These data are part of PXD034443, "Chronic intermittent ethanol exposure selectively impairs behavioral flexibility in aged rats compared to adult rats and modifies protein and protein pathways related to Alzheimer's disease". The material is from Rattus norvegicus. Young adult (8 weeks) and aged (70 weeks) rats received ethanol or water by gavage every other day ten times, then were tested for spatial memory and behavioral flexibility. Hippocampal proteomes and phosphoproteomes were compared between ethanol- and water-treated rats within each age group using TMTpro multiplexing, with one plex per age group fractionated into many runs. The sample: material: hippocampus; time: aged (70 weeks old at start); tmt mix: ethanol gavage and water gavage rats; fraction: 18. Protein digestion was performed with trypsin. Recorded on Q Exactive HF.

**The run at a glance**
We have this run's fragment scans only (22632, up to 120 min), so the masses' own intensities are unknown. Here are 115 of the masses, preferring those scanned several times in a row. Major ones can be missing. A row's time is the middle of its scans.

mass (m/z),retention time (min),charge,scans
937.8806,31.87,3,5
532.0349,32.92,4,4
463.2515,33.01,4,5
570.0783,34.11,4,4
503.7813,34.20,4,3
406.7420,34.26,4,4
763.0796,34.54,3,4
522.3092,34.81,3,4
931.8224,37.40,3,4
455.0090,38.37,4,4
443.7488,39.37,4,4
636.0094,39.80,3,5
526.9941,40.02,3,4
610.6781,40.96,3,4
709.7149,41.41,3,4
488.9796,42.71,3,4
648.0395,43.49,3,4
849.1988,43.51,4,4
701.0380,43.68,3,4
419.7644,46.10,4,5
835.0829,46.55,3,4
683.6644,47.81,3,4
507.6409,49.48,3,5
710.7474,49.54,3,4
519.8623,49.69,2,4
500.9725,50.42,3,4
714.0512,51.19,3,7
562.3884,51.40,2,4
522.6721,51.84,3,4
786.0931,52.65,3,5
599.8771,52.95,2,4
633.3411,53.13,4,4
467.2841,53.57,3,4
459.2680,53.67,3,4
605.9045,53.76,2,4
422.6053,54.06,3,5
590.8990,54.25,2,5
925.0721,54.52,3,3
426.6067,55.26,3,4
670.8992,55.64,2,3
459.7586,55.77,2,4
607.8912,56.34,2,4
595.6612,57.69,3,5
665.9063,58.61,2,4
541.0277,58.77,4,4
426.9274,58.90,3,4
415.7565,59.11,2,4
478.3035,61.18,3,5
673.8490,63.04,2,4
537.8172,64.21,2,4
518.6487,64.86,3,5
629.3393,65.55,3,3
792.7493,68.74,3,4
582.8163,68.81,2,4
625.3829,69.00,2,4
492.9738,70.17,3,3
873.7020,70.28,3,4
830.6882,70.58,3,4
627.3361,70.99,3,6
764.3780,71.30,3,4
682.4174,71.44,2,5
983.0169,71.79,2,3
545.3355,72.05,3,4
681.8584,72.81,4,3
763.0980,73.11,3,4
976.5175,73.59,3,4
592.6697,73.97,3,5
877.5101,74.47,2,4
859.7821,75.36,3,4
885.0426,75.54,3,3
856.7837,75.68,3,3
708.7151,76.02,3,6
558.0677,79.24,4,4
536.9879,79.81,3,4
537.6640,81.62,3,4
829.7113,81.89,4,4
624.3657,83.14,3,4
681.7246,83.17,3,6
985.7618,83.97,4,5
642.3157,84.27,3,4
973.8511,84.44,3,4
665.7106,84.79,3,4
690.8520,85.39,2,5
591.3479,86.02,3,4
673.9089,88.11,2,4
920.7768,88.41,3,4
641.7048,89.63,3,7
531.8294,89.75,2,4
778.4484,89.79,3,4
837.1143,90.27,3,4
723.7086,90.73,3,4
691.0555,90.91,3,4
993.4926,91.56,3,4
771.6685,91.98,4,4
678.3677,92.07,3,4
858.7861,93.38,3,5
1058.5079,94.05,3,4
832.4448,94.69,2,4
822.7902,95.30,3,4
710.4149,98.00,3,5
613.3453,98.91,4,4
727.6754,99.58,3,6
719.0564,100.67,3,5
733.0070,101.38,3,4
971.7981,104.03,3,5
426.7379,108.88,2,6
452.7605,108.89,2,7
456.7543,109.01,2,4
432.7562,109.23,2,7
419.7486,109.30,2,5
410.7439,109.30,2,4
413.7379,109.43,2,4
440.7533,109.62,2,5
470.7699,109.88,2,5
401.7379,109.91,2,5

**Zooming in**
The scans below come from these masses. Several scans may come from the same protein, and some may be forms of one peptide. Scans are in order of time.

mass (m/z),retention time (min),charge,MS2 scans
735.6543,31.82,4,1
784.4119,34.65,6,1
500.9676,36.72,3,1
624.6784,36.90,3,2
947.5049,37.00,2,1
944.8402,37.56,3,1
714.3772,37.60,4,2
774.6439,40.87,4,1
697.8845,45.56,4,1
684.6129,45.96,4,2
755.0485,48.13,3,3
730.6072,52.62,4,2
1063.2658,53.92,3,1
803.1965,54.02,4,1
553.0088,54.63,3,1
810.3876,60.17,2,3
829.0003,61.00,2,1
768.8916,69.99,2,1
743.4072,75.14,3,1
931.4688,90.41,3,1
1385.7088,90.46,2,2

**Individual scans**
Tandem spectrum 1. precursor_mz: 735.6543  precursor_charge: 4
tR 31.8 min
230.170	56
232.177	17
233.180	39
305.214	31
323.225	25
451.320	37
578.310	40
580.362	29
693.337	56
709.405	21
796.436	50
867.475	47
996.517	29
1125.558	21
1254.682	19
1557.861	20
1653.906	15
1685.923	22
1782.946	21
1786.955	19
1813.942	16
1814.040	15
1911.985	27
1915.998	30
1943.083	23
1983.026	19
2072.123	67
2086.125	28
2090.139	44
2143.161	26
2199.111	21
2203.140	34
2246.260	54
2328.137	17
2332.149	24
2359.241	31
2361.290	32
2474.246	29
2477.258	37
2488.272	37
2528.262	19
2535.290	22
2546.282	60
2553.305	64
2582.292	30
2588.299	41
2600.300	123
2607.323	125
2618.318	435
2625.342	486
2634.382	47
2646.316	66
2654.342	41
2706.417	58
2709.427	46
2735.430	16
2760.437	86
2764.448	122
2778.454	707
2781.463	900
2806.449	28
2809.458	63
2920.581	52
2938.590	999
Peptide: [+304.2071]-GTDDK[+304.2071]EQK[+304.2071]EEASEEK[+304.2071]
Match probability: 0.90
Protein: Microtubule-associated protein 1A (Map1a, P34926)
Fragment matches: 693.337 -> b4; 796.436 -> y4; 867.475 -> y5; 578.310 -> b3; 451.320 -> y1; 305.214 -> cleaved tag; 580.362 -> y2; 996.517 -> y6; 1685.923 -> y9; 1125.558 -> y7; 709.405 -> y3; 1557.861 -> y8; 1254.682 -> b6

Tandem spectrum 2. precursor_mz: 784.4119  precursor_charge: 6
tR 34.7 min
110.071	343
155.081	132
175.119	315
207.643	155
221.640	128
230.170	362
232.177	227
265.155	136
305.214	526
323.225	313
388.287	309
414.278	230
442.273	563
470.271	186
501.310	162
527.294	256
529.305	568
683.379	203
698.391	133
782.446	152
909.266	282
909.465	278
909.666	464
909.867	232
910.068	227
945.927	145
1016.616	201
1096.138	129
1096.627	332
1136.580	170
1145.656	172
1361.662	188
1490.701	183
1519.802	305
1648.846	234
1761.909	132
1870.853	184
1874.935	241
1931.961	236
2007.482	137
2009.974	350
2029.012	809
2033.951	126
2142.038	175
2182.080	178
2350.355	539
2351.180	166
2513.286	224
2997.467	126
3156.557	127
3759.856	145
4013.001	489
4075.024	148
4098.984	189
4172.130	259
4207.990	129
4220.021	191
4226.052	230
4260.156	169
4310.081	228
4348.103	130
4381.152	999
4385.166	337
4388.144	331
Peptide: [+304.2071]-HSPGVSK[+304.2071]EDSEEQTVK[+304.2071]PGPEEGTSEEGK[+304.2071]GPPTR and a sodium ion in place of a proton (+21.982 Da), position not fixed by the fragments
Match probability: 0.90
Protein: Microtubule-associated protein 1A (Map1a, P34926)
Fragment matches: 2029.012 -> y17; 529.305 -> b2; 442.273 -> b1; 305.214 -> cleaved tag; 110.071 -> Imm-H; 175.119 -> y1; 1519.802 -> y12; 527.294 -> y5; 1874.935 -> y15; 1931.961 -> y16; 1648.846 -> y13; 414.278 -> a1; 683.379 -> b4; 1016.616 -> y7; 470.271 -> y4; 2142.038 -> b14; 1145.656 -> y8; 4260.156 -> y32; 501.310 -> a2; 782.446 -> b5; 265.155 -> b2^2+; 1761.909 -> b11; 221.640 -> b1^2+

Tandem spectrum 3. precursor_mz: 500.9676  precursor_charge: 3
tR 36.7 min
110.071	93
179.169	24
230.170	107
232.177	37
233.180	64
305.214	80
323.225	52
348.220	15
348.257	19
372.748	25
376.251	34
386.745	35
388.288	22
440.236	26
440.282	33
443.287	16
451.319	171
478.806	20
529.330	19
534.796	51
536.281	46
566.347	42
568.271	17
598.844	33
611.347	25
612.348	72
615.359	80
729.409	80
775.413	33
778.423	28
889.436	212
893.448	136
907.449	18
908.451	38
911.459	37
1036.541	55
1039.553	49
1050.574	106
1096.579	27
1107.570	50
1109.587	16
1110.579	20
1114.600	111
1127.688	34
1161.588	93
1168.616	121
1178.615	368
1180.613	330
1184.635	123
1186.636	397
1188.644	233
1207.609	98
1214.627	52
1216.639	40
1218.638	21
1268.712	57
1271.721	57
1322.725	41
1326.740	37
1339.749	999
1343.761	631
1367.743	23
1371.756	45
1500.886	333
Peptide: none found

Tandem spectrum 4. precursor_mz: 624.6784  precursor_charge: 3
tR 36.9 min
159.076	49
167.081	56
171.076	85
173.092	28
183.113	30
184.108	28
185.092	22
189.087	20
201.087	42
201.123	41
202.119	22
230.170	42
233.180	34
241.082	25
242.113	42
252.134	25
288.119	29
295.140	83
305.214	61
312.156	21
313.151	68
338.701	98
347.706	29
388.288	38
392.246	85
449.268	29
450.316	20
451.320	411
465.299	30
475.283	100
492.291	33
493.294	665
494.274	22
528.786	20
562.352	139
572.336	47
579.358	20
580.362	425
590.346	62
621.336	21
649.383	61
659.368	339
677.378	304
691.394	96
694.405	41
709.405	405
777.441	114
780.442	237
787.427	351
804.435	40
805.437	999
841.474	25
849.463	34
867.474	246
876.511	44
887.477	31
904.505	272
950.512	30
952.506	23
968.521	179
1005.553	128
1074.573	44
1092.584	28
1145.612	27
Peptide: [+304.2071]-STPSQVTSAEEK[+304.2071]
Match probability: 0.99
Protein: Microtubule-associated protein 1A (Map1a, P34926)
Fragment matches: 805.437 -> b5; 493.294 -> b2; 580.362 -> y2; 451.320 -> y1; 709.405 -> y3; 787.427 -> b5-18; 659.368 -> b4-18; 677.378 -> b4; 904.505 -> b6; 867.474 -> y5; 780.442 -> y4; 968.521 -> y6; 562.352 -> a3; 1005.553 -> b7; 777.441 -> a5; 475.283 -> b2-18; 691.394 -> y3-18; 171.076 -> int TS-18; 392.246 -> b1; 295.140 -> int PSQ-18; 313.151 -> int PSQ; 590.346 -> b3; 649.383 -> a4; 305.214 -> cleaved tag; 167.081 -> int PS-18; 159.076 -> int SA; 572.336 -> b3-18; 876.511 -> a6; 1074.573 -> b8-18; 201.087 -> int AE; 201.123 -> int VT; 849.463 -> y5-18; 887.477 -> b6-17; 183.113 -> int VT-18; 465.299 -> a2; 950.512 -> y6-18; 288.119 -> int SAE; 173.092 -> int AE-28; 1092.584 -> b8; 1145.612 -> b9-18; 185.092 -> int PS; 189.087 -> int TS

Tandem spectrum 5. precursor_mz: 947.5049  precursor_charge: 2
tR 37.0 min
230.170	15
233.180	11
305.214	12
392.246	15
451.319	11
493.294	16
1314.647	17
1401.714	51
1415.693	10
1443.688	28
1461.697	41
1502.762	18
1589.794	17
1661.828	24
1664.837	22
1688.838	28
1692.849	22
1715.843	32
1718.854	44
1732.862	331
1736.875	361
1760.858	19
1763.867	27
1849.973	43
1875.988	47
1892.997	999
Peptide: [+304.2071]-STPSQVTSAEEK[+304.2071], carrying a sodium ion in place of a proton (+21.982 Da) at an undetermined site
Match probability: 0.40
Protein: Microtubule-associated protein 1A (Map1a, P34926), if the peptide is right
Fragment matches: 1401.714 -> y10; 1443.688 -> b11; 1502.762 -> y11; 1314.647 -> b10; 493.294 -> b2; 392.246 -> b1; 305.214 -> cleaved tag; 451.319 -> y1; 1415.693 -> a11

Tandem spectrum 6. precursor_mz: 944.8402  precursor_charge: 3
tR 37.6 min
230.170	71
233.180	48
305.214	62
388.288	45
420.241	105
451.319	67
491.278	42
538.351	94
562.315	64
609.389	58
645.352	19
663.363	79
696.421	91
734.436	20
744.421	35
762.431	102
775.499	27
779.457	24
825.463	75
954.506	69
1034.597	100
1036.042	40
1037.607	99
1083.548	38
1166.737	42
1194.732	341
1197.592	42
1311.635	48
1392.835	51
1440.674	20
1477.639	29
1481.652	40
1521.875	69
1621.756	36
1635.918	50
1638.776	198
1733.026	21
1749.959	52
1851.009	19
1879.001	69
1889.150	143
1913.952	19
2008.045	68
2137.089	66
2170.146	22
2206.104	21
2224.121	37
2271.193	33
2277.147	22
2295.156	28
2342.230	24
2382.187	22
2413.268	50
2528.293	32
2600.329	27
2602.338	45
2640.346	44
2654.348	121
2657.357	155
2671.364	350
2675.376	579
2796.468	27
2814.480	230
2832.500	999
Peptide: [+304.2071]-DAATVK[+304.2071]PTENNEEESASK[+304.2071]
Match probability: 0.99
Protein: Eukaryotic translation initiation factor 5B (Eif5b, B2GUV7)
Fragment matches: 2832.500 -> precursor; 1194.732 -> b6; 1638.776 -> y12; 420.241 -> b1; 762.431 -> b5; 538.351 -> y2; 696.421 -> y4; 663.363 -> b4; 825.463 -> y5; 1521.875 -> b9; 1879.001 -> b12; 954.506 -> y6; 2008.045 -> b13; 451.319 -> y1; 2137.089 -> b14; 562.315 -> b3; 305.214 -> cleaved tag; 609.389 -> y3; 1749.959 -> b11; 1392.835 -> b8; 1635.918 -> b10; 2413.268 -> y17; 1311.635 -> y9; 1166.737 -> a6; 491.278 -> b2; 1197.592 -> y8; 1036.042 -> y13^2+; 1083.548 -> y7; 2224.121 -> b15; 1621.756 -> y12-17; 744.421 -> b5-18; 2271.193 -> y15; 2295.156 -> b16; 2342.230 -> y16; 2277.147 -> b16-18; 2382.187 -> b17; 2170.146 -> y14; 2206.104 -> b15-18; 1440.674 -> y10; 734.436 -> a5; 645.352 -> b4-18; 1851.009 -> a12

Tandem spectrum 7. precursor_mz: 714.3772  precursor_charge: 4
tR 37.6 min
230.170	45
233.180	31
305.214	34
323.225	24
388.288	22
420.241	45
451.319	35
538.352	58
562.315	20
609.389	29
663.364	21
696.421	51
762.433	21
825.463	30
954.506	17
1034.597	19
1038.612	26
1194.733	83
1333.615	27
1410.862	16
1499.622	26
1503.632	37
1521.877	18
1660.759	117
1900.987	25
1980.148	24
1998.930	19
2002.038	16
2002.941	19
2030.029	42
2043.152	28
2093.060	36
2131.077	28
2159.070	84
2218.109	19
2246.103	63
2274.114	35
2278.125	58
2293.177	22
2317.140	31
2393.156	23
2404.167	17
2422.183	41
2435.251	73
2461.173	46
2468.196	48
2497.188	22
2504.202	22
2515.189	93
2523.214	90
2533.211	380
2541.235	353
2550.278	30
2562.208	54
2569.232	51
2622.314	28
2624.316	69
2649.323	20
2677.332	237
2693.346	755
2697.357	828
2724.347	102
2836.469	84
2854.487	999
Relative to scan 6, this peptide measures about 21.98 Da heavier. Shared peaks include that scan's b6, b9, y1, y2, y3, y4, y5 and y6. Shifted by that mass: scan 6's b12 to 1900.987, b13 to 2030.029, b14 to 2159.070, b15 to 2246.103, b16 to 2317.140.
Peptide: [+304.2071]-DAATVK[+304.2071]PTENNEEESASK[+304.2071] + a sodium ion in place of a proton (+21.982 Da) (site open)
Match probability: 0.90
Protein: Eukaryotic translation initiation factor 5B (Eif5b, B2GUV7)
Fragment matches: 2854.487 -> precursor; 1660.759 -> y12; 2159.070 -> b14; 1194.733 -> b6; 2435.251 -> y17; 2246.103 -> b15; 538.352 -> y2; 696.421 -> y4; 420.241 -> b1; 2030.029 -> b13; 2093.060 -> y13; 451.319 -> y1; 305.214 -> cleaved tag; 2317.140 -> b16; 825.463 -> y5; 609.389 -> y3; 2131.077 -> a14; 1333.615 -> y9; 1900.987 -> b12; 2293.177 -> y15; 762.433 -> b5; 663.364 -> b4; 562.315 -> b3; 2218.109 -> a15; 1521.877 -> b9; 954.506 -> y6; 2404.167 -> b17; 2002.038 -> a13

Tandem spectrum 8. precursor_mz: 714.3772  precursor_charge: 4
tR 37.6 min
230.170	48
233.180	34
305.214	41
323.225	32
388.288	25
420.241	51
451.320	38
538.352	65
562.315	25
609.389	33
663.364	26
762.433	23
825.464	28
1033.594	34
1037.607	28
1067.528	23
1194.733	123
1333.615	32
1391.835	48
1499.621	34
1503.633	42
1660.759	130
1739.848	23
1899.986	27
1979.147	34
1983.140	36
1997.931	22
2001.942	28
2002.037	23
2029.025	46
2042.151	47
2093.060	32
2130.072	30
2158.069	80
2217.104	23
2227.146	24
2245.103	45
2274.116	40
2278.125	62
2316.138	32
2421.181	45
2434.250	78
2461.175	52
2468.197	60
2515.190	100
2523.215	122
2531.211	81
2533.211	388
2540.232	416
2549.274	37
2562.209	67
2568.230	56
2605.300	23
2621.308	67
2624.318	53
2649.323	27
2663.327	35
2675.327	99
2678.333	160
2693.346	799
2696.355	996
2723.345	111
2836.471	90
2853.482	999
Peptide: [+304.2071]-DAATVK[+304.2071]PTENNEEESASK[+304.2071] and a sodium ion in place of a proton (+21.982 Da), position not fixed by the fragments
Match probability: 0.40
Protein: Eukaryotic translation initiation factor 5B (Eif5b, B2GUV7), if the peptide is right
Fragment matches: 1660.759 -> y12; 1194.733 -> b6; 538.352 -> y2; 420.241 -> b1; 305.214 -> cleaved tag; 451.320 -> y1; 609.389 -> y3; 2093.060 -> y13; 1333.615 -> y9; 825.464 -> y5; 663.364 -> b4; 562.315 -> b3; 762.433 -> b5

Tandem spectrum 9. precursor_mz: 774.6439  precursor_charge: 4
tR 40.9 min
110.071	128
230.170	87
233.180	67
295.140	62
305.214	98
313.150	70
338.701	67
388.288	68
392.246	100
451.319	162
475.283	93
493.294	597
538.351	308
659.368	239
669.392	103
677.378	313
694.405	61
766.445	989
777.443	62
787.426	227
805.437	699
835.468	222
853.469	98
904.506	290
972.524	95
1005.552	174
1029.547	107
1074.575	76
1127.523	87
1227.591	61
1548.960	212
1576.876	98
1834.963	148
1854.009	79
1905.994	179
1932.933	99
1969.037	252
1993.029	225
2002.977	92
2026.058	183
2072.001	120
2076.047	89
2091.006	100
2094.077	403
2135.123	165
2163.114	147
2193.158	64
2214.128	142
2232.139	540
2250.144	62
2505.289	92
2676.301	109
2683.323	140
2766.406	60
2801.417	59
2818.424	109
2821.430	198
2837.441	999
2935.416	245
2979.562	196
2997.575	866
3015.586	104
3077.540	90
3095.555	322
Against scan 4, this peptide measures about 1223.53 Da heavier. Recurring here: that scan's b1, b2, b4, b5, b6, b7 and y1. Shifted by that mass: scan 4's y3 to 1932.933 (y11 here), y5 to 2091.006 (y13 here).
Peptide: [+304.2071]-STPSQVTSAEEK[+304.2071]DGHS[+79.9663]PMSK[+304.2071]
Match probability: 0.98
Protein: Microtubule-associated protein 1A (Map1a, P34926)
Fragment matches: 766.445 -> y4; 805.437 -> b5; 493.294 -> b2; 2232.139 -> b16-98; 2094.077 -> y14-98; 3095.555 -> precursor; 677.378 -> b4; 538.351 -> y2; 904.506 -> b6; 1969.037 -> b13; 659.368 -> b4-18; 787.426 -> b5-18; 1993.029 -> y13-98; 835.468 -> y5-98; 2026.058 -> b14; 1905.994 -> y12-98; 1005.552 -> b7; 2135.123 -> a15; 451.319 -> y1; 1834.963 -> y11-98; 2163.114 -> b15; 110.071 -> Imm-H; 1029.547 -> y7-98; 669.392 -> y3; 392.246 -> b1; 2091.006 -> y13; 1932.933 -> y11; 853.469 -> y10-98^2+; 1576.876 -> y9-98; 305.214 -> cleaved tag; 972.524 -> y6-98; 475.283 -> b2-18; 2505.289 -> y18-98; 1127.523 -> y7; 1854.009 -> b12; 1074.575 -> b8-18; 313.150 -> int PSQ; 2193.158 -> y15-98; 295.140 -> int PSQ-18; 777.443 -> a5

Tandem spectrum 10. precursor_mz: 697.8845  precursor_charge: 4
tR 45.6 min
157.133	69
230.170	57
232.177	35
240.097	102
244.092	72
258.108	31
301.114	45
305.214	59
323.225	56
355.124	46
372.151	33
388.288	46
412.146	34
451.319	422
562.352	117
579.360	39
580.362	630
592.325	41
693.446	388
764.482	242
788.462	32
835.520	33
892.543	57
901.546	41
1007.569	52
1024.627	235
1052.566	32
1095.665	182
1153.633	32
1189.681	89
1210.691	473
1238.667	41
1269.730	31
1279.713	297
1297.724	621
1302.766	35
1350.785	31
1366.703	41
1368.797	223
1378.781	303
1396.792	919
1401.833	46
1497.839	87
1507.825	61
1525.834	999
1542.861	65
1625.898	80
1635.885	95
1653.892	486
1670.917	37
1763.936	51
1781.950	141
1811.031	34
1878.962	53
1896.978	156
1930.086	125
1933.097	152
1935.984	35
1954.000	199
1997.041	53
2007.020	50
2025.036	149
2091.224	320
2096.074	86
Peptide: [+304.2071]-SAEK[+304.2071]ADSVEQQDGAALEK[+304.2071]
Match probability: 0.99
Protein: Microtubule-associated protein 1A (Map1a, P34926)
Fragment matches: 1525.834 -> b9; 1396.792 -> b8; 580.362 -> y2; 1297.724 -> b7; 1653.892 -> b10; 1210.691 -> b6; 451.319 -> y1; 693.446 -> y3; 1378.781 -> b8-18; 1279.713 -> b7-18; 764.482 -> y4; 1024.627 -> b4; 1368.797 -> a8; 1954.000 -> b13; 1095.665 -> b5; 1896.978 -> b12; 2025.036 -> b14; 1781.950 -> b11; 562.352 -> y2-18; 240.097 -> int EQ-18; 1635.885 -> b10-18; 1497.839 -> a9; 2096.074 -> b15; 1625.898 -> a10; 244.092 -> int QD; 1507.825 -> b9-18; 305.214 -> cleaved tag; 892.543 -> y6; 1878.962 -> b12-18; 1997.041 -> a14; 1007.569 -> y7; 1763.936 -> b11-18; 2007.020 -> b14-18; 301.114 -> int QDG; 592.325 -> b3; 1935.984 -> b13-18; 835.520 -> y5; 372.151 -> int QQD; 1269.730 -> a7; 258.108 -> int EQ

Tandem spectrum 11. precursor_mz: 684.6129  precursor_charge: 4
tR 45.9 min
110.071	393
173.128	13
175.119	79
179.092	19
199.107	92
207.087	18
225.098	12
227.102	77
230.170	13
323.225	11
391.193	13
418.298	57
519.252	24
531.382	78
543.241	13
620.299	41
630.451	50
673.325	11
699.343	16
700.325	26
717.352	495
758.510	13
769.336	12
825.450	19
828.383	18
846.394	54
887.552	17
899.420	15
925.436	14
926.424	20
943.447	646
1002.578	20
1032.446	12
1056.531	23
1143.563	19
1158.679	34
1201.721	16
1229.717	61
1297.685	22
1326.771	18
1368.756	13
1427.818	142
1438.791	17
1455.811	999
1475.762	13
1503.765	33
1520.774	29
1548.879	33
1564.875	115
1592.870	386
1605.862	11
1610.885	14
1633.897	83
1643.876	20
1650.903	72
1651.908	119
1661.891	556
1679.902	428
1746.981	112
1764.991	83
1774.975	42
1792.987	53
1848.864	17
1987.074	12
Peptide: [+304.2071]-ILVQEDRAPEHSIPEPTQTDR
Match probability: 0.99
Protein: Microtubule-associated protein 1A (Map1a, P34926)
Fragment matches: 1455.811 -> b10; 943.447 -> y8; 1661.891 -> b12-18; 717.352 -> y6; 1679.902 -> b12; 110.071 -> Imm-H; 1592.870 -> b11; 1427.818 -> a10; 1651.908 -> a12; 1564.875 -> a11; 199.107 -> int PT; 1764.991 -> a13; 175.119 -> y1; 531.382 -> b2; 227.102 -> int PE; 1229.717 -> b8; 418.298 -> b1; 846.394 -> y7; 1792.987 -> b13; 630.451 -> b3; 1774.975 -> b13-18; 620.299 -> y5; 1158.679 -> b7; 700.325 -> y6-17; 519.252 -> y4; 1056.531 -> y9; 926.424 -> y8-17; 1002.578 -> b6; 1143.563 -> y10; 828.383 -> y7-18; 1326.771 -> b9; 207.087 -> int HS-18; 887.552 -> b5; 1438.791 -> b10-17; 699.343 -> y6-18; 1201.721 -> a8; 925.436 -> y8-18; 391.193 -> y3; 758.510 -> b4; 543.241 -> int PTQTD; 225.098 -> int HS

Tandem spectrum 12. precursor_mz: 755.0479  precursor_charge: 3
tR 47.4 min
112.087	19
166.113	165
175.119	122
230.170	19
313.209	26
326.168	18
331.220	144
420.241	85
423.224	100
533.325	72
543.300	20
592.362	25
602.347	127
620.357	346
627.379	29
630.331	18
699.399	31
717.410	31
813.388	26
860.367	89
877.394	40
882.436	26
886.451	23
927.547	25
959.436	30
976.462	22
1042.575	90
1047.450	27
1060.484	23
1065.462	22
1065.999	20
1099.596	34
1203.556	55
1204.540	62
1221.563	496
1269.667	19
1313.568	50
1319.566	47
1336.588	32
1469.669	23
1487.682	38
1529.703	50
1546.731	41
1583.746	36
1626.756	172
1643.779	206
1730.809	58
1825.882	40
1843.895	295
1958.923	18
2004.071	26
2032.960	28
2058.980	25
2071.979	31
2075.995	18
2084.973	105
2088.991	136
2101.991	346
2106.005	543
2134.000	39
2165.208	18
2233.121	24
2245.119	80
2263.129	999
Peptide: [+304.2071]-DLSPPLN[+0.9840]GSTVSC[+57.0215]SPDRR
Match probability: 0.99
Protein: Microtubule-associated protein 1A (Map1a, P34926)
Fragment matches: 2263.129 -> precursor; 1221.563 -> y11; 620.357 -> b3; 1843.895 -> y17; 1643.779 -> y15; 1626.756 -> y15-17; 166.113 -> y2^2+; 331.220 -> y2; 602.347 -> b3-18; 175.119 -> y1; 423.224 -> int PPLN[+0.9840]; 1042.575 -> b7; 860.367 -> y7-17; 420.241 -> b1; 533.325 -> b2; 1204.540 -> y11-17; 1730.809 -> y16; 1203.556 -> y11-18; 1529.703 -> y14-17; 1319.566 -> y12-17; 1546.731 -> y14; 877.394 -> y7; 1825.882 -> y17-18; 1099.596 -> b8; 1336.588 -> y12; 717.410 -> b4; 2071.979 -> b17-17; 699.399 -> b4-18; 959.436 -> y8-17; 313.209 -> y2-18; 813.388 -> y15-18^2+; 592.362 -> a3; 927.547 -> b6; 1060.484 -> y9-17; 976.462 -> y8; 543.300 -> y4; 112.087 -> Imm-R-17; 1269.667 -> b10-18; 630.331 -> y5

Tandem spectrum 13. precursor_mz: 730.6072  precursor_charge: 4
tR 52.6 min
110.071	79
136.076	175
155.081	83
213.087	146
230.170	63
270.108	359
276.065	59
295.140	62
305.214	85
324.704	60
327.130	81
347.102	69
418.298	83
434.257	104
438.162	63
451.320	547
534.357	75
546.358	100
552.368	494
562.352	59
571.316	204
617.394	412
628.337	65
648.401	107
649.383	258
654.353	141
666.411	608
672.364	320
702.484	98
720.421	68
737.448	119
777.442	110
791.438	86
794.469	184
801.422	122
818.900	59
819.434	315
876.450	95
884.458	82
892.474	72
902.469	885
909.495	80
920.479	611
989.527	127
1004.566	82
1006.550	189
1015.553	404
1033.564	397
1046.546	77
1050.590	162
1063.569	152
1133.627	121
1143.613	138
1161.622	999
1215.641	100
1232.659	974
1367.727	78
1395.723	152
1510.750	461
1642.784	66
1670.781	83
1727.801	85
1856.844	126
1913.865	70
Peptide: [+304.2071]-EHTFTIQAYDC[+57.0215]GEGPDGANTK[+304.2071]
Match probability: 0.99
Protein: Calsyntenin-3 (Clstn3, G3V7J1)
Fragment matches: 1161.622 -> b7; 1232.659 -> b8; 902.469 -> b5-18; 920.479 -> b5; 666.411 -> y3; 451.320 -> y1; 552.368 -> y2; 1510.750 -> b10; 1015.553 -> b6-18; 1033.564 -> b6; 270.108 -> int GPD; 672.364 -> b3; 819.434 -> b4; 649.383 -> y3-17; 571.316 -> b2; 1006.550 -> y7; 794.469 -> y5; 136.076 -> Imm-Y; 1395.723 -> b9; 1063.569 -> y8; 213.087 -> int PD; 654.353 -> b3-18; 1143.613 -> b7-18; 989.527 -> y7-17; 1856.844 -> b13; 801.422 -> b4-18; 1133.627 -> a7; 737.448 -> y4; 777.442 -> y5-17; 648.401 -> y3-18; 434.257 -> b1; 1215.641 -> b8-17; 791.438 -> a4; 305.214 -> cleaved tag; 1727.801 -> b12; 1670.781 -> b11; 155.081 -> int GP; 327.130 -> int GPDG; 909.495 -> y6; 110.071 -> Imm-H; 1367.727 -> a9; 1046.546 -> y8-17; 534.357 -> y2-18; 892.474 -> y6-17; 1913.865 -> b14; 347.102 -> int C[+57.0215]GE; 720.421 -> y4-17; 1642.784 -> a11; 324.704 -> y3-18^2+; 276.065 -> int DC[+57.0215]

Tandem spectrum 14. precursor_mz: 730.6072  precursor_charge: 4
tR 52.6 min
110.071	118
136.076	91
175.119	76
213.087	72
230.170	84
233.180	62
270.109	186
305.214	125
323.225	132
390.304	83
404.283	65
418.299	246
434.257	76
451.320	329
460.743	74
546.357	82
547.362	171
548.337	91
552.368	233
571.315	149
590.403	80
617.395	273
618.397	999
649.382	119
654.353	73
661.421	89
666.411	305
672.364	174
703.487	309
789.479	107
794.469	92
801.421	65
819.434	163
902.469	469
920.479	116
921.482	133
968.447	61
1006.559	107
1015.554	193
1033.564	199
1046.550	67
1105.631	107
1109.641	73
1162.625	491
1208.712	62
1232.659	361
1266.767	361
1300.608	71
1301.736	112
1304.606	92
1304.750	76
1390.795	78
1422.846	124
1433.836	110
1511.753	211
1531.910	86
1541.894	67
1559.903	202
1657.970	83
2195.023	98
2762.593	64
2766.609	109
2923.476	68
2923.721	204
Same precursor as scan 13 and at about the same time. Shared peaks include scan 13's b4, b5, b6, b8, y1, y2, y3 and y5.
Peptide: [+304.2071]-EHTFTIQAYDC[+57.0215]GEGPDGANTK[+304.2071]
Match probability: 0.99
Protein: Calsyntenin-3 (Clstn3, G3V7J1)
Fragment matches: 902.469 -> b5-18; 1232.659 -> b8; 451.320 -> y1; 666.411 -> y3; 552.368 -> y2; 1033.564 -> b6; 1015.554 -> b6-18; 270.109 -> int GPD; 672.364 -> b3; 819.434 -> b4; 571.315 -> b2; 921.482 -> b5 13C; 305.214 -> cleaved tag; 649.382 -> y3-17; 110.071 -> Imm-H; 920.479 -> b5; 794.469 -> y5; 136.076 -> Imm-Y; 434.257 -> b1; 460.743 -> b5^2+; 654.353 -> b3-18; 1046.550 -> y8-17; 801.421 -> b4-18

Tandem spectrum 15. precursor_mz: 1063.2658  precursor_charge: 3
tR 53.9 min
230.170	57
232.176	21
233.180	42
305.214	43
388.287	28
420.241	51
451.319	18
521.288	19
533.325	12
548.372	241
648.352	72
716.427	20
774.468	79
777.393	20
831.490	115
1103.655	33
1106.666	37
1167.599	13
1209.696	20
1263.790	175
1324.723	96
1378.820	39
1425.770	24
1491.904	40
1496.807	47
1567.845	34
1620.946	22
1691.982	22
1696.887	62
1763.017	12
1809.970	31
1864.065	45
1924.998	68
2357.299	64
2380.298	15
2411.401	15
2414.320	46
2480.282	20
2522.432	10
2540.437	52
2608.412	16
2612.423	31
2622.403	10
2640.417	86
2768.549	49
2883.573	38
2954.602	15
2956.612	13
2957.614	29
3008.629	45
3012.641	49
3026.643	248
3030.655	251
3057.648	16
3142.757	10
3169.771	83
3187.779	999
Peptide: [+304.2071]-DLDEK[+304.2071]DTAAELDK[+304.2071]GPEPK[+304.2071]
Match probability: 0.99
Protein: Microtubule-associated protein 1A (Map1a, P34926)
Fragment matches: 3187.779 -> precursor; 548.372 -> y2; 1263.790 -> y6; 831.490 -> y5; 1324.723 -> b6; 2640.417 -> b16; 774.468 -> y4; 648.352 -> b3; 1924.998 -> b12; 2357.299 -> b13; 1696.887 -> b10; 2540.437 -> y15; 420.241 -> b1; 2768.549 -> y17; 1496.807 -> b8; 2414.320 -> b14; 1864.065 -> y12; 305.214 -> cleaved tag; 1491.904 -> y8; 1378.820 -> y7; 1567.845 -> b9; 1809.970 -> b11; 2612.423 -> a16; 1425.770 -> b7; 1620.946 -> y9; 1691.982 -> y10; 716.427 -> int K[+304.2071]GPE; 777.393 -> b4; 1209.696 -> b5; 451.319 -> y1; 2411.401 -> y14; 533.325 -> b2; 1763.017 -> y11; 2622.403 -> b16-18; 2522.432 -> y15-18

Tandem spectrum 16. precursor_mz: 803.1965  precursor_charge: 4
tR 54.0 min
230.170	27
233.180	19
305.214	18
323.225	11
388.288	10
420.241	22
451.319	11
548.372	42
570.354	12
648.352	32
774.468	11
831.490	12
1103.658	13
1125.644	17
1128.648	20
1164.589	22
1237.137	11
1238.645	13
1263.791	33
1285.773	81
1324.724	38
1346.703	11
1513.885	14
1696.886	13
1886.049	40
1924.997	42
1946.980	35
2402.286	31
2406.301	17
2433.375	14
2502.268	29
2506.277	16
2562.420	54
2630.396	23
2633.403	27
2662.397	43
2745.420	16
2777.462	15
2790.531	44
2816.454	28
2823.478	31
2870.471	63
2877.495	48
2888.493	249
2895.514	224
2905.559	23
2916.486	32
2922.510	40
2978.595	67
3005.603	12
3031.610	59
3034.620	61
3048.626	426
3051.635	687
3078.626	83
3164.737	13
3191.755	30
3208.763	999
Peptide: [+304.2071]-DLDEK[+304.2071]DTAAELDK[+304.2071]GPEPK[+304.2071] plus a sodium ion in place of a proton (+21.982 Da), site not determined
Match probability: 0.40
Protein: Microtubule-associated protein 1A (Map1a, P34926), if the peptide is right
Fragment matches: 2562.420 -> y15; 2790.531 -> y17; 2662.397 -> b16; 548.372 -> y2; 1886.049 -> y12; 1324.724 -> b6; 1946.980 -> b12; 1263.791 -> y6; 648.352 -> b3; 420.241 -> b1; 305.214 -> cleaved tag; 2433.375 -> y14; 1513.885 -> y8; 1696.886 -> b10; 831.490 -> y5; 451.319 -> y1; 774.468 -> y4

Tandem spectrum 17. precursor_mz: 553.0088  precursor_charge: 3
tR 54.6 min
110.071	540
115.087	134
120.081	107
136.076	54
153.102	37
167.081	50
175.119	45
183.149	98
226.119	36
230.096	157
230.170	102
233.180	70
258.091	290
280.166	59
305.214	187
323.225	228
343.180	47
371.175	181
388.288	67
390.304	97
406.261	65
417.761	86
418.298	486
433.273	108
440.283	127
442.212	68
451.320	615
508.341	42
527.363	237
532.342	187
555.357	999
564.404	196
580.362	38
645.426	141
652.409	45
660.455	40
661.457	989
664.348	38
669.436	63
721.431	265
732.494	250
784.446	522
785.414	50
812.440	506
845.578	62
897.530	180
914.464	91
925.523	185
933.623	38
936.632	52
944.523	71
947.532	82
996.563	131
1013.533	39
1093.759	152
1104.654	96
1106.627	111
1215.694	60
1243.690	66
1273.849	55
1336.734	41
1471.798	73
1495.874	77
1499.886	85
Peptide: [+304.2071]-LHPC[+57.0215]LAPIK[+304.2071]
Match probability: 0.99
Protein: DNA polymerase subunit gamma-2 (Polg2, A6HK56)
Fragment matches: 555.357 -> b2; 661.457 -> y3; 451.320 -> y1; 110.071 -> Imm-H; 784.446 -> a4; 812.440 -> b4; 418.298 -> b1; 258.091 -> int PC[+57.0215]; 732.494 -> y4; 527.363 -> a2; 564.404 -> y2; 305.214 -> cleaved tag; 925.523 -> b5; 371.175 -> int PC[+57.0215]L; 897.530 -> a5; 230.096 -> int PC[+57.0215]-28; 996.563 -> b6; 390.304 -> a1; 442.212 -> int PC[+57.0215]LA; 845.578 -> y5; 652.409 -> b3

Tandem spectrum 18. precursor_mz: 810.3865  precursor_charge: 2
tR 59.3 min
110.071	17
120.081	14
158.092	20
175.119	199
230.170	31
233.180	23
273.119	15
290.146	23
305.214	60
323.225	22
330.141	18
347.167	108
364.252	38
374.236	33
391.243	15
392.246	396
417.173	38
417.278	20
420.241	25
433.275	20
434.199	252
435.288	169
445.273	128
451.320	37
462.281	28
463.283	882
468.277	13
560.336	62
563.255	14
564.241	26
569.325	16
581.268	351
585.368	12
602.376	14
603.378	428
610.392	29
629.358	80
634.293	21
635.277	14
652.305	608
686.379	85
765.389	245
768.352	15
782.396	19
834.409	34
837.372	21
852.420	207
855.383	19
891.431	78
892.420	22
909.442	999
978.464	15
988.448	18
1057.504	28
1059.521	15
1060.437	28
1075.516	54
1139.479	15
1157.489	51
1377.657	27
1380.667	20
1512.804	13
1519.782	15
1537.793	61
Peptide: [+304.2071]-SAPC[+47.9847]GSLAFSGDR
Match probability: 0.90
Protein: Microtubule-associated protein 1A (Map1a, P34926)
Fragment matches: 909.442 -> y9; 463.283 -> b2; 652.305 -> y6; 392.246 -> b1; 581.268 -> y5; 434.199 -> y4; 765.389 -> y7; 852.420 -> y8; 175.119 -> y1; 435.288 -> a2; 445.273 -> b2-18; 347.167 -> y3; 891.431 -> y9-18; 560.336 -> b3; 305.214 -> cleaved tag; 1157.489 -> y11; 364.252 -> a1; 417.173 -> y4-17; 834.409 -> y8-18; 1060.437 -> y10; 564.241 -> y5-17; 290.146 -> y2; 892.420 -> y9-17; 634.293 -> y6-18; 837.372 -> b6-18; 158.092 -> y1-17; 855.383 -> b6; 330.141 -> y3-17; 768.352 -> b5; 1139.479 -> y11-18; 273.119 -> y2-17; 563.255 -> y5-18; 635.277 -> y6-17; 120.081 -> Imm-F

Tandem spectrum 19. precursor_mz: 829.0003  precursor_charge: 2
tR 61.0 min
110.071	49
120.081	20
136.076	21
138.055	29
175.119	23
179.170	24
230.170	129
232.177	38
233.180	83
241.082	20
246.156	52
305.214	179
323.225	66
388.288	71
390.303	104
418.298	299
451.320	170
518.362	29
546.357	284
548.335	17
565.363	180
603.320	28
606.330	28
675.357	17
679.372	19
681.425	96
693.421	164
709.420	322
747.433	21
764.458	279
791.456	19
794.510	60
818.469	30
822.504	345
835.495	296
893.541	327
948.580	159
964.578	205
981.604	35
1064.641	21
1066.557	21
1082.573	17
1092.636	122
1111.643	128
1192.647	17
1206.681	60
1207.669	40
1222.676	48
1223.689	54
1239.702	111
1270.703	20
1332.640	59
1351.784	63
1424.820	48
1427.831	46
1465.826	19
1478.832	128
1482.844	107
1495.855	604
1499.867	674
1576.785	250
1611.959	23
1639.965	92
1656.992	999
Peptide: [+304.2071]-LQYLAAQNK[+304.2071]
Match probability: 0.99
Protein: Ecotropic viral integration site 5-like (Evi5l, A0A0G2K1A4)
Fragment matches: 1656.992 -> precursor; 822.504 -> b4; 893.541 -> b5; 709.420 -> b3; 418.298 -> b1; 835.495 -> y5; 546.357 -> b2; 764.458 -> y4; 964.578 -> b6; 565.363 -> y2; 305.214 -> cleaved tag; 451.320 -> y1; 693.421 -> y3; 948.580 -> y6; 1111.643 -> y7; 1092.636 -> b7; 1239.702 -> y8; 390.303 -> a1; 681.425 -> a3; 1206.681 -> b8; 794.510 -> a4; 1223.689 -> y8-17 13C; 1222.676 -> y8-17; 818.469 -> y5-17; 518.362 -> a2; 136.076 -> Imm-Y; 747.433 -> y4-17; 1064.641 -> a7; 548.335 -> y2-17

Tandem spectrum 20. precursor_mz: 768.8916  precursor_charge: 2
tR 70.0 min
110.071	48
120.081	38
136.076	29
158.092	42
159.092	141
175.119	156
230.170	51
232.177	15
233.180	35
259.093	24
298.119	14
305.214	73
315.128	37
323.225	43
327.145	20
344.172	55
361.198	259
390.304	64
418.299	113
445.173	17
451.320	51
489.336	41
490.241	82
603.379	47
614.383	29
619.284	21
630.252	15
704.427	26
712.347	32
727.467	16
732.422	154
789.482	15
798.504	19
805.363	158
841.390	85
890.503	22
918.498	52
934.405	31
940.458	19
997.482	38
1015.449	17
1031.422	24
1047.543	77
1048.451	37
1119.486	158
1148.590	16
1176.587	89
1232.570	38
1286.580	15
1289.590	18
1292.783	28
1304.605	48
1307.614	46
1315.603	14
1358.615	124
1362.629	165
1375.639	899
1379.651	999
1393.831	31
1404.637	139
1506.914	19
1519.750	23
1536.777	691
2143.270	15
Peptide: [+304.2071]-IANEWEEWR
Match probability: 0.99
Protein: Ecotropic viral integration site 5-like (Evi5l, A0A0G2K1A4)
Fragment matches: 1536.777 -> precursor; 361.198 -> y2; 805.363 -> y5; 1119.486 -> y8; 175.119 -> y1; 732.422 -> b4; 159.092 -> Imm-W; 418.299 -> b1; 1176.587 -> b7; 490.241 -> y3; 1047.543 -> b6; 305.214 -> cleaved tag; 390.304 -> a1; 344.172 -> y2-17; 918.498 -> b5; 603.379 -> b3; 158.092 -> y1-17; 489.336 -> b2; 1048.451 -> y7; 315.128 -> int ANE; 934.405 -> y6; 704.427 -> a4; 1031.422 -> y7-17; 890.503 -> a5; 619.284 -> y4; 445.173 -> int EWE; 1148.590 -> a7

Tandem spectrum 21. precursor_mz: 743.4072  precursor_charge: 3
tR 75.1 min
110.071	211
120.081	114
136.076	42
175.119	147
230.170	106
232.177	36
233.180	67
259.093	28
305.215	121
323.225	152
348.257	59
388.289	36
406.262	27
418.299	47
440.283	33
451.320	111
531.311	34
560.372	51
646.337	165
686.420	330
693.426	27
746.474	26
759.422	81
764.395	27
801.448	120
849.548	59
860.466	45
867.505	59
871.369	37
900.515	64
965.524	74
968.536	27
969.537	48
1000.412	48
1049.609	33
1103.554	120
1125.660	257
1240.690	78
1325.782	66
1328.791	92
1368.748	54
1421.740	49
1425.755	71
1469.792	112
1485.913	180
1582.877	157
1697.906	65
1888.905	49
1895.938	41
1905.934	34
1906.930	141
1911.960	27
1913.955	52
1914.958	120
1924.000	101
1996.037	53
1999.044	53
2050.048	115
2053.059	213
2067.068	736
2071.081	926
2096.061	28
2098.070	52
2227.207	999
Peptide: [+304.2071]-PEDLTQDFEELK[+304.2071]R
Match probability: 0.99
Protein: Microtubule-associated protein 1A (Map1a, P34926)
Fragment matches: 1125.660 -> y6; 646.337 -> b3; 1582.877 -> y10; 175.119 -> y1; 305.215 -> cleaved tag; 1103.554 -> b7; 120.081 -> Imm-F; 1469.792 -> y9; 759.422 -> b4; 1240.690 -> y7; 1697.906 -> y11; 849.548 -> y4; 1368.748 -> y8; 860.466 -> b5; 531.311 -> b2

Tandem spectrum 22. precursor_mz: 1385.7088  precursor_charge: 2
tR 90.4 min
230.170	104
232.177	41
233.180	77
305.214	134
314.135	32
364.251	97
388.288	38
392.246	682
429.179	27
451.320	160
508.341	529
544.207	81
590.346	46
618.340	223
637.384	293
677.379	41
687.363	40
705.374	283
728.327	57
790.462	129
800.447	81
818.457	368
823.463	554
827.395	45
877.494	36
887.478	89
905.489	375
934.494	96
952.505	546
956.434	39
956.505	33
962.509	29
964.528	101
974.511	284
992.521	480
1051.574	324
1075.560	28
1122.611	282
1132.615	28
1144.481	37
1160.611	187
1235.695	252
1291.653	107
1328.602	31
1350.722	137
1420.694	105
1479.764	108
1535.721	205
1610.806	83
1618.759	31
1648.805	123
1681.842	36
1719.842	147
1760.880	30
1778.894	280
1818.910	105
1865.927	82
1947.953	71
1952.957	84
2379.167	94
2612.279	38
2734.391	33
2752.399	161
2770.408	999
Peptide: [+304.2071]-SPESLSSPAMEDLAVEWEGK[+304.2071]
Match probability: 0.99
Protein: Microtubule-associated protein 1A (Map1a, P34926)
Fragment matches: 2770.408 -> precursor; 392.246 -> b1; 823.463 -> y4; 952.505 -> y5; 508.341 -> y2; 992.521 -> b7; 905.489 -> b6; 818.457 -> b5; 1051.574 -> y6; 637.384 -> y3; 974.511 -> b7-18; 705.374 -> b4; 1122.611 -> y7; 1778.894 -> y13; 1235.695 -> y8; 618.340 -> b3; 1535.721 -> b12; 1160.611 -> b9; 451.320 -> y1; 1719.842 -> b14; 1350.722 -> y9; 305.214 -> cleaved tag; 790.462 -> a5; 1648.805 -> b13; 1479.764 -> y10; 1291.653 -> b10; 1420.694 -> b11; 1818.910 -> b15; 964.528 -> a7; 364.251 -> a1; 934.494 -> y5-18; 2379.167 -> y19; 887.478 -> b6-18; 1952.957 -> y15; 1610.806 -> y11; 1865.927 -> y14; 544.207 -> int PAMED; 800.447 -> b5-18; 1947.953 -> b16; 590.346 -> a3; 677.379 -> a4; 687.363 -> b4-18; 877.494 -> a6; 1681.842 -> y12; 314.135 -> int PES; 1760.880 -> y13-18; 1132.615 -> a9; 429.179 -> int PAME

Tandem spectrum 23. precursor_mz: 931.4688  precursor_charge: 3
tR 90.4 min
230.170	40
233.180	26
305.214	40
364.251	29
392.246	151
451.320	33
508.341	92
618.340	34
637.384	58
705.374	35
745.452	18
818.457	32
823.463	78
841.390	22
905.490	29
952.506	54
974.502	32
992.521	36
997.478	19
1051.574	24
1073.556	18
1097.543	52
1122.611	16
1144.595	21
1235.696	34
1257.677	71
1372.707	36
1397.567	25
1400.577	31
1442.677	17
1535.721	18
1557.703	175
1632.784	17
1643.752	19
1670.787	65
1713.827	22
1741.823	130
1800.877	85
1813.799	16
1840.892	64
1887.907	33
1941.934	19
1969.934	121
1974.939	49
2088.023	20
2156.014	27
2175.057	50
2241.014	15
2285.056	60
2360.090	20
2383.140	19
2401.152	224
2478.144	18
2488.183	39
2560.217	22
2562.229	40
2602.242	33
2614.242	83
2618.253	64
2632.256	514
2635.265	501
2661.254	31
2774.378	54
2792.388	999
Relative to scan 22, this peptide measures about 21.98 Da heavier. Recurring here: that scan's y1, y2, y3, y4, y5, y6, y7 and y8. Moved by the same mass: that scan's b12 to 1557.703, b13 to 1670.787, b14 to 1741.823, b15 to 1840.892, b16 to 1969.934.
Peptide: [+304.2071]-SPESLSSPAMEDLAVEWEGK[+304.2071] + a sodium ion in place of a proton (+21.982 Da) (site open)
Match probability: 0.90
Protein: Microtubule-associated protein 1A (Map1a, P34926)
Fragment matches: 2792.388 -> precursor; 2401.152 -> y19; 1557.703 -> b12; 392.246 -> b1; 1741.823 -> b14; 1969.934 -> b16; 508.341 -> y2; 1800.877 -> y13; 823.463 -> y4; 1670.787 -> b13; 1840.892 -> b15; 2285.056 -> b18; 637.384 -> y3; 952.506 -> y5; 2175.057 -> y17; 1974.939 -> y15; 305.214 -> cleaved tag; 992.521 -> b7; 1372.707 -> y9; 705.374 -> b4; 1235.696 -> y8; 618.340 -> b3; 451.320 -> y1; 1887.907 -> y14; 974.502 -> b7-18; 818.457 -> b5; 364.251 -> a1; 905.490 -> b6; 2156.014 -> b17; 1051.574 -> y6; 1713.827 -> a14; 2088.023 -> y16; 1941.934 -> a16; 2383.140 -> y19-18; 1632.784 -> y11; 1122.611 -> y7

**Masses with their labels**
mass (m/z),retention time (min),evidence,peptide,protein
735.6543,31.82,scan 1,[+304.2071]-GTDDK[+304.2071]EQK[+304.2071]EEASEEK[+304.2071],Map1a
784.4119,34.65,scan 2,[+304.2071]-HSPGVSK[+304.2071]EDSEEQTVK[+304.2071]PGPEEGTSEEGK[+304.2071]GPPTR with a sodium ion in place of a proton (+21.982 Da); the site is not settled,Map1a
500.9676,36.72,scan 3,unassigned,-
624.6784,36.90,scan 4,[+304.2071]-STPSQVTSAEEK[+304.2071],Map1a
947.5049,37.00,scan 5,[+304.2071]-STPSQVTSAEEK[+304.2071] with a sodium ion in place of a proton (+21.982 Da) (unlocalised) (only a guess),"Map1a, if the peptide is right"
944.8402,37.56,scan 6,[+304.2071]-DAATVK[+304.2071]PTENNEEESASK[+304.2071],Eif5b
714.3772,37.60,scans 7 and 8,[+304.2071]-DAATVK[+304.2071]PTENNEEESASK[+304.2071] with a sodium ion in place of a proton (+21.982 Da) (unlocalised),Eif5b
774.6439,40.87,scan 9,[+304.2071]-STPSQVTSAEEK[+304.2071]DGHS[+79.9663]PMSK[+304.2071],Map1a
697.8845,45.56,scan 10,[+304.2071]-SAEK[+304.2071]ADSVEQQDGAALEK[+304.2071],Map1a
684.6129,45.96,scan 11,[+304.2071]-ILVQEDRAPEHSIPEPTQTDR,Map1a
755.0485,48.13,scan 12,[+304.2071]-DLSPPLN[+0.9840]GSTVSC[+57.0215]SPDRR,Map1a
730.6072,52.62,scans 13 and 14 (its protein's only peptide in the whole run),[+304.2071]-EHTFTIQAYDC[+57.0215]GEGPDGANTK[+304.2071],Clstn3 (rests on one peptide)
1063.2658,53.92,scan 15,[+304.2071]-DLDEK[+304.2071]DTAAELDK[+304.2071]GPEPK[+304.2071],Map1a
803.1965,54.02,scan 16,[+304.2071]-DLDEK[+304.2071]DTAAELDK[+304.2071]GPEPK[+304.2071] with a sodium ion in place of a proton (+21.982 Da) (unlocalised) (only a guess),"Map1a, if the peptide is right"
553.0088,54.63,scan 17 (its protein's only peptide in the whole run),[+304.2071]-LHPC[+57.0215]LAPIK[+304.2071],Polg2 (rests on one peptide)
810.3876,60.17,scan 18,[+304.2071]-SAPC[+47.9847]GSLAFSGDR,Map1a
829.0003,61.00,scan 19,[+304.2071]-LQYLAAQNK[+304.2071],Evi5l
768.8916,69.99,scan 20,[+304.2071]-IANEWEEWR,Evi5l
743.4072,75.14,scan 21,[+304.2071]-PEDLTQDFEELK[+304.2071]R,Map1a
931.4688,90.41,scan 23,"[+304.2071]-SPESLSSPAMEDLAVEWEGK[+304.2071] and a sodium ion in place of a proton (+21.982 Da), position not fixed by the fragments",Map1a
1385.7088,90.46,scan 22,[+304.2071]-SPESLSSPAMEDLAVEWEGK[+304.2071],Map1a

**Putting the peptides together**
- Scans 1, 2, 4, 9, 10, 11, 12, 15, 18, 21, 22 and 23: 11 peptides of Microtubule-associated protein 1A (Map1a, P34926). These scans cover residues 528-540, 1028-1060, 1301-1320, 1382-1399, 1467-1487, 1493-1507, 1568-1585, 2041-2058, 2157-2169 and 2620-2639 of its 2774 residues. Scans 5 and 16 may belong here too.
- Scans 19 and 20: 2 peptides of Ecotropic viral integration site 5-like (Evi5l, A0A0G2K1A4). These scans cover residues 98-106 and 627-635 of its 815 residues.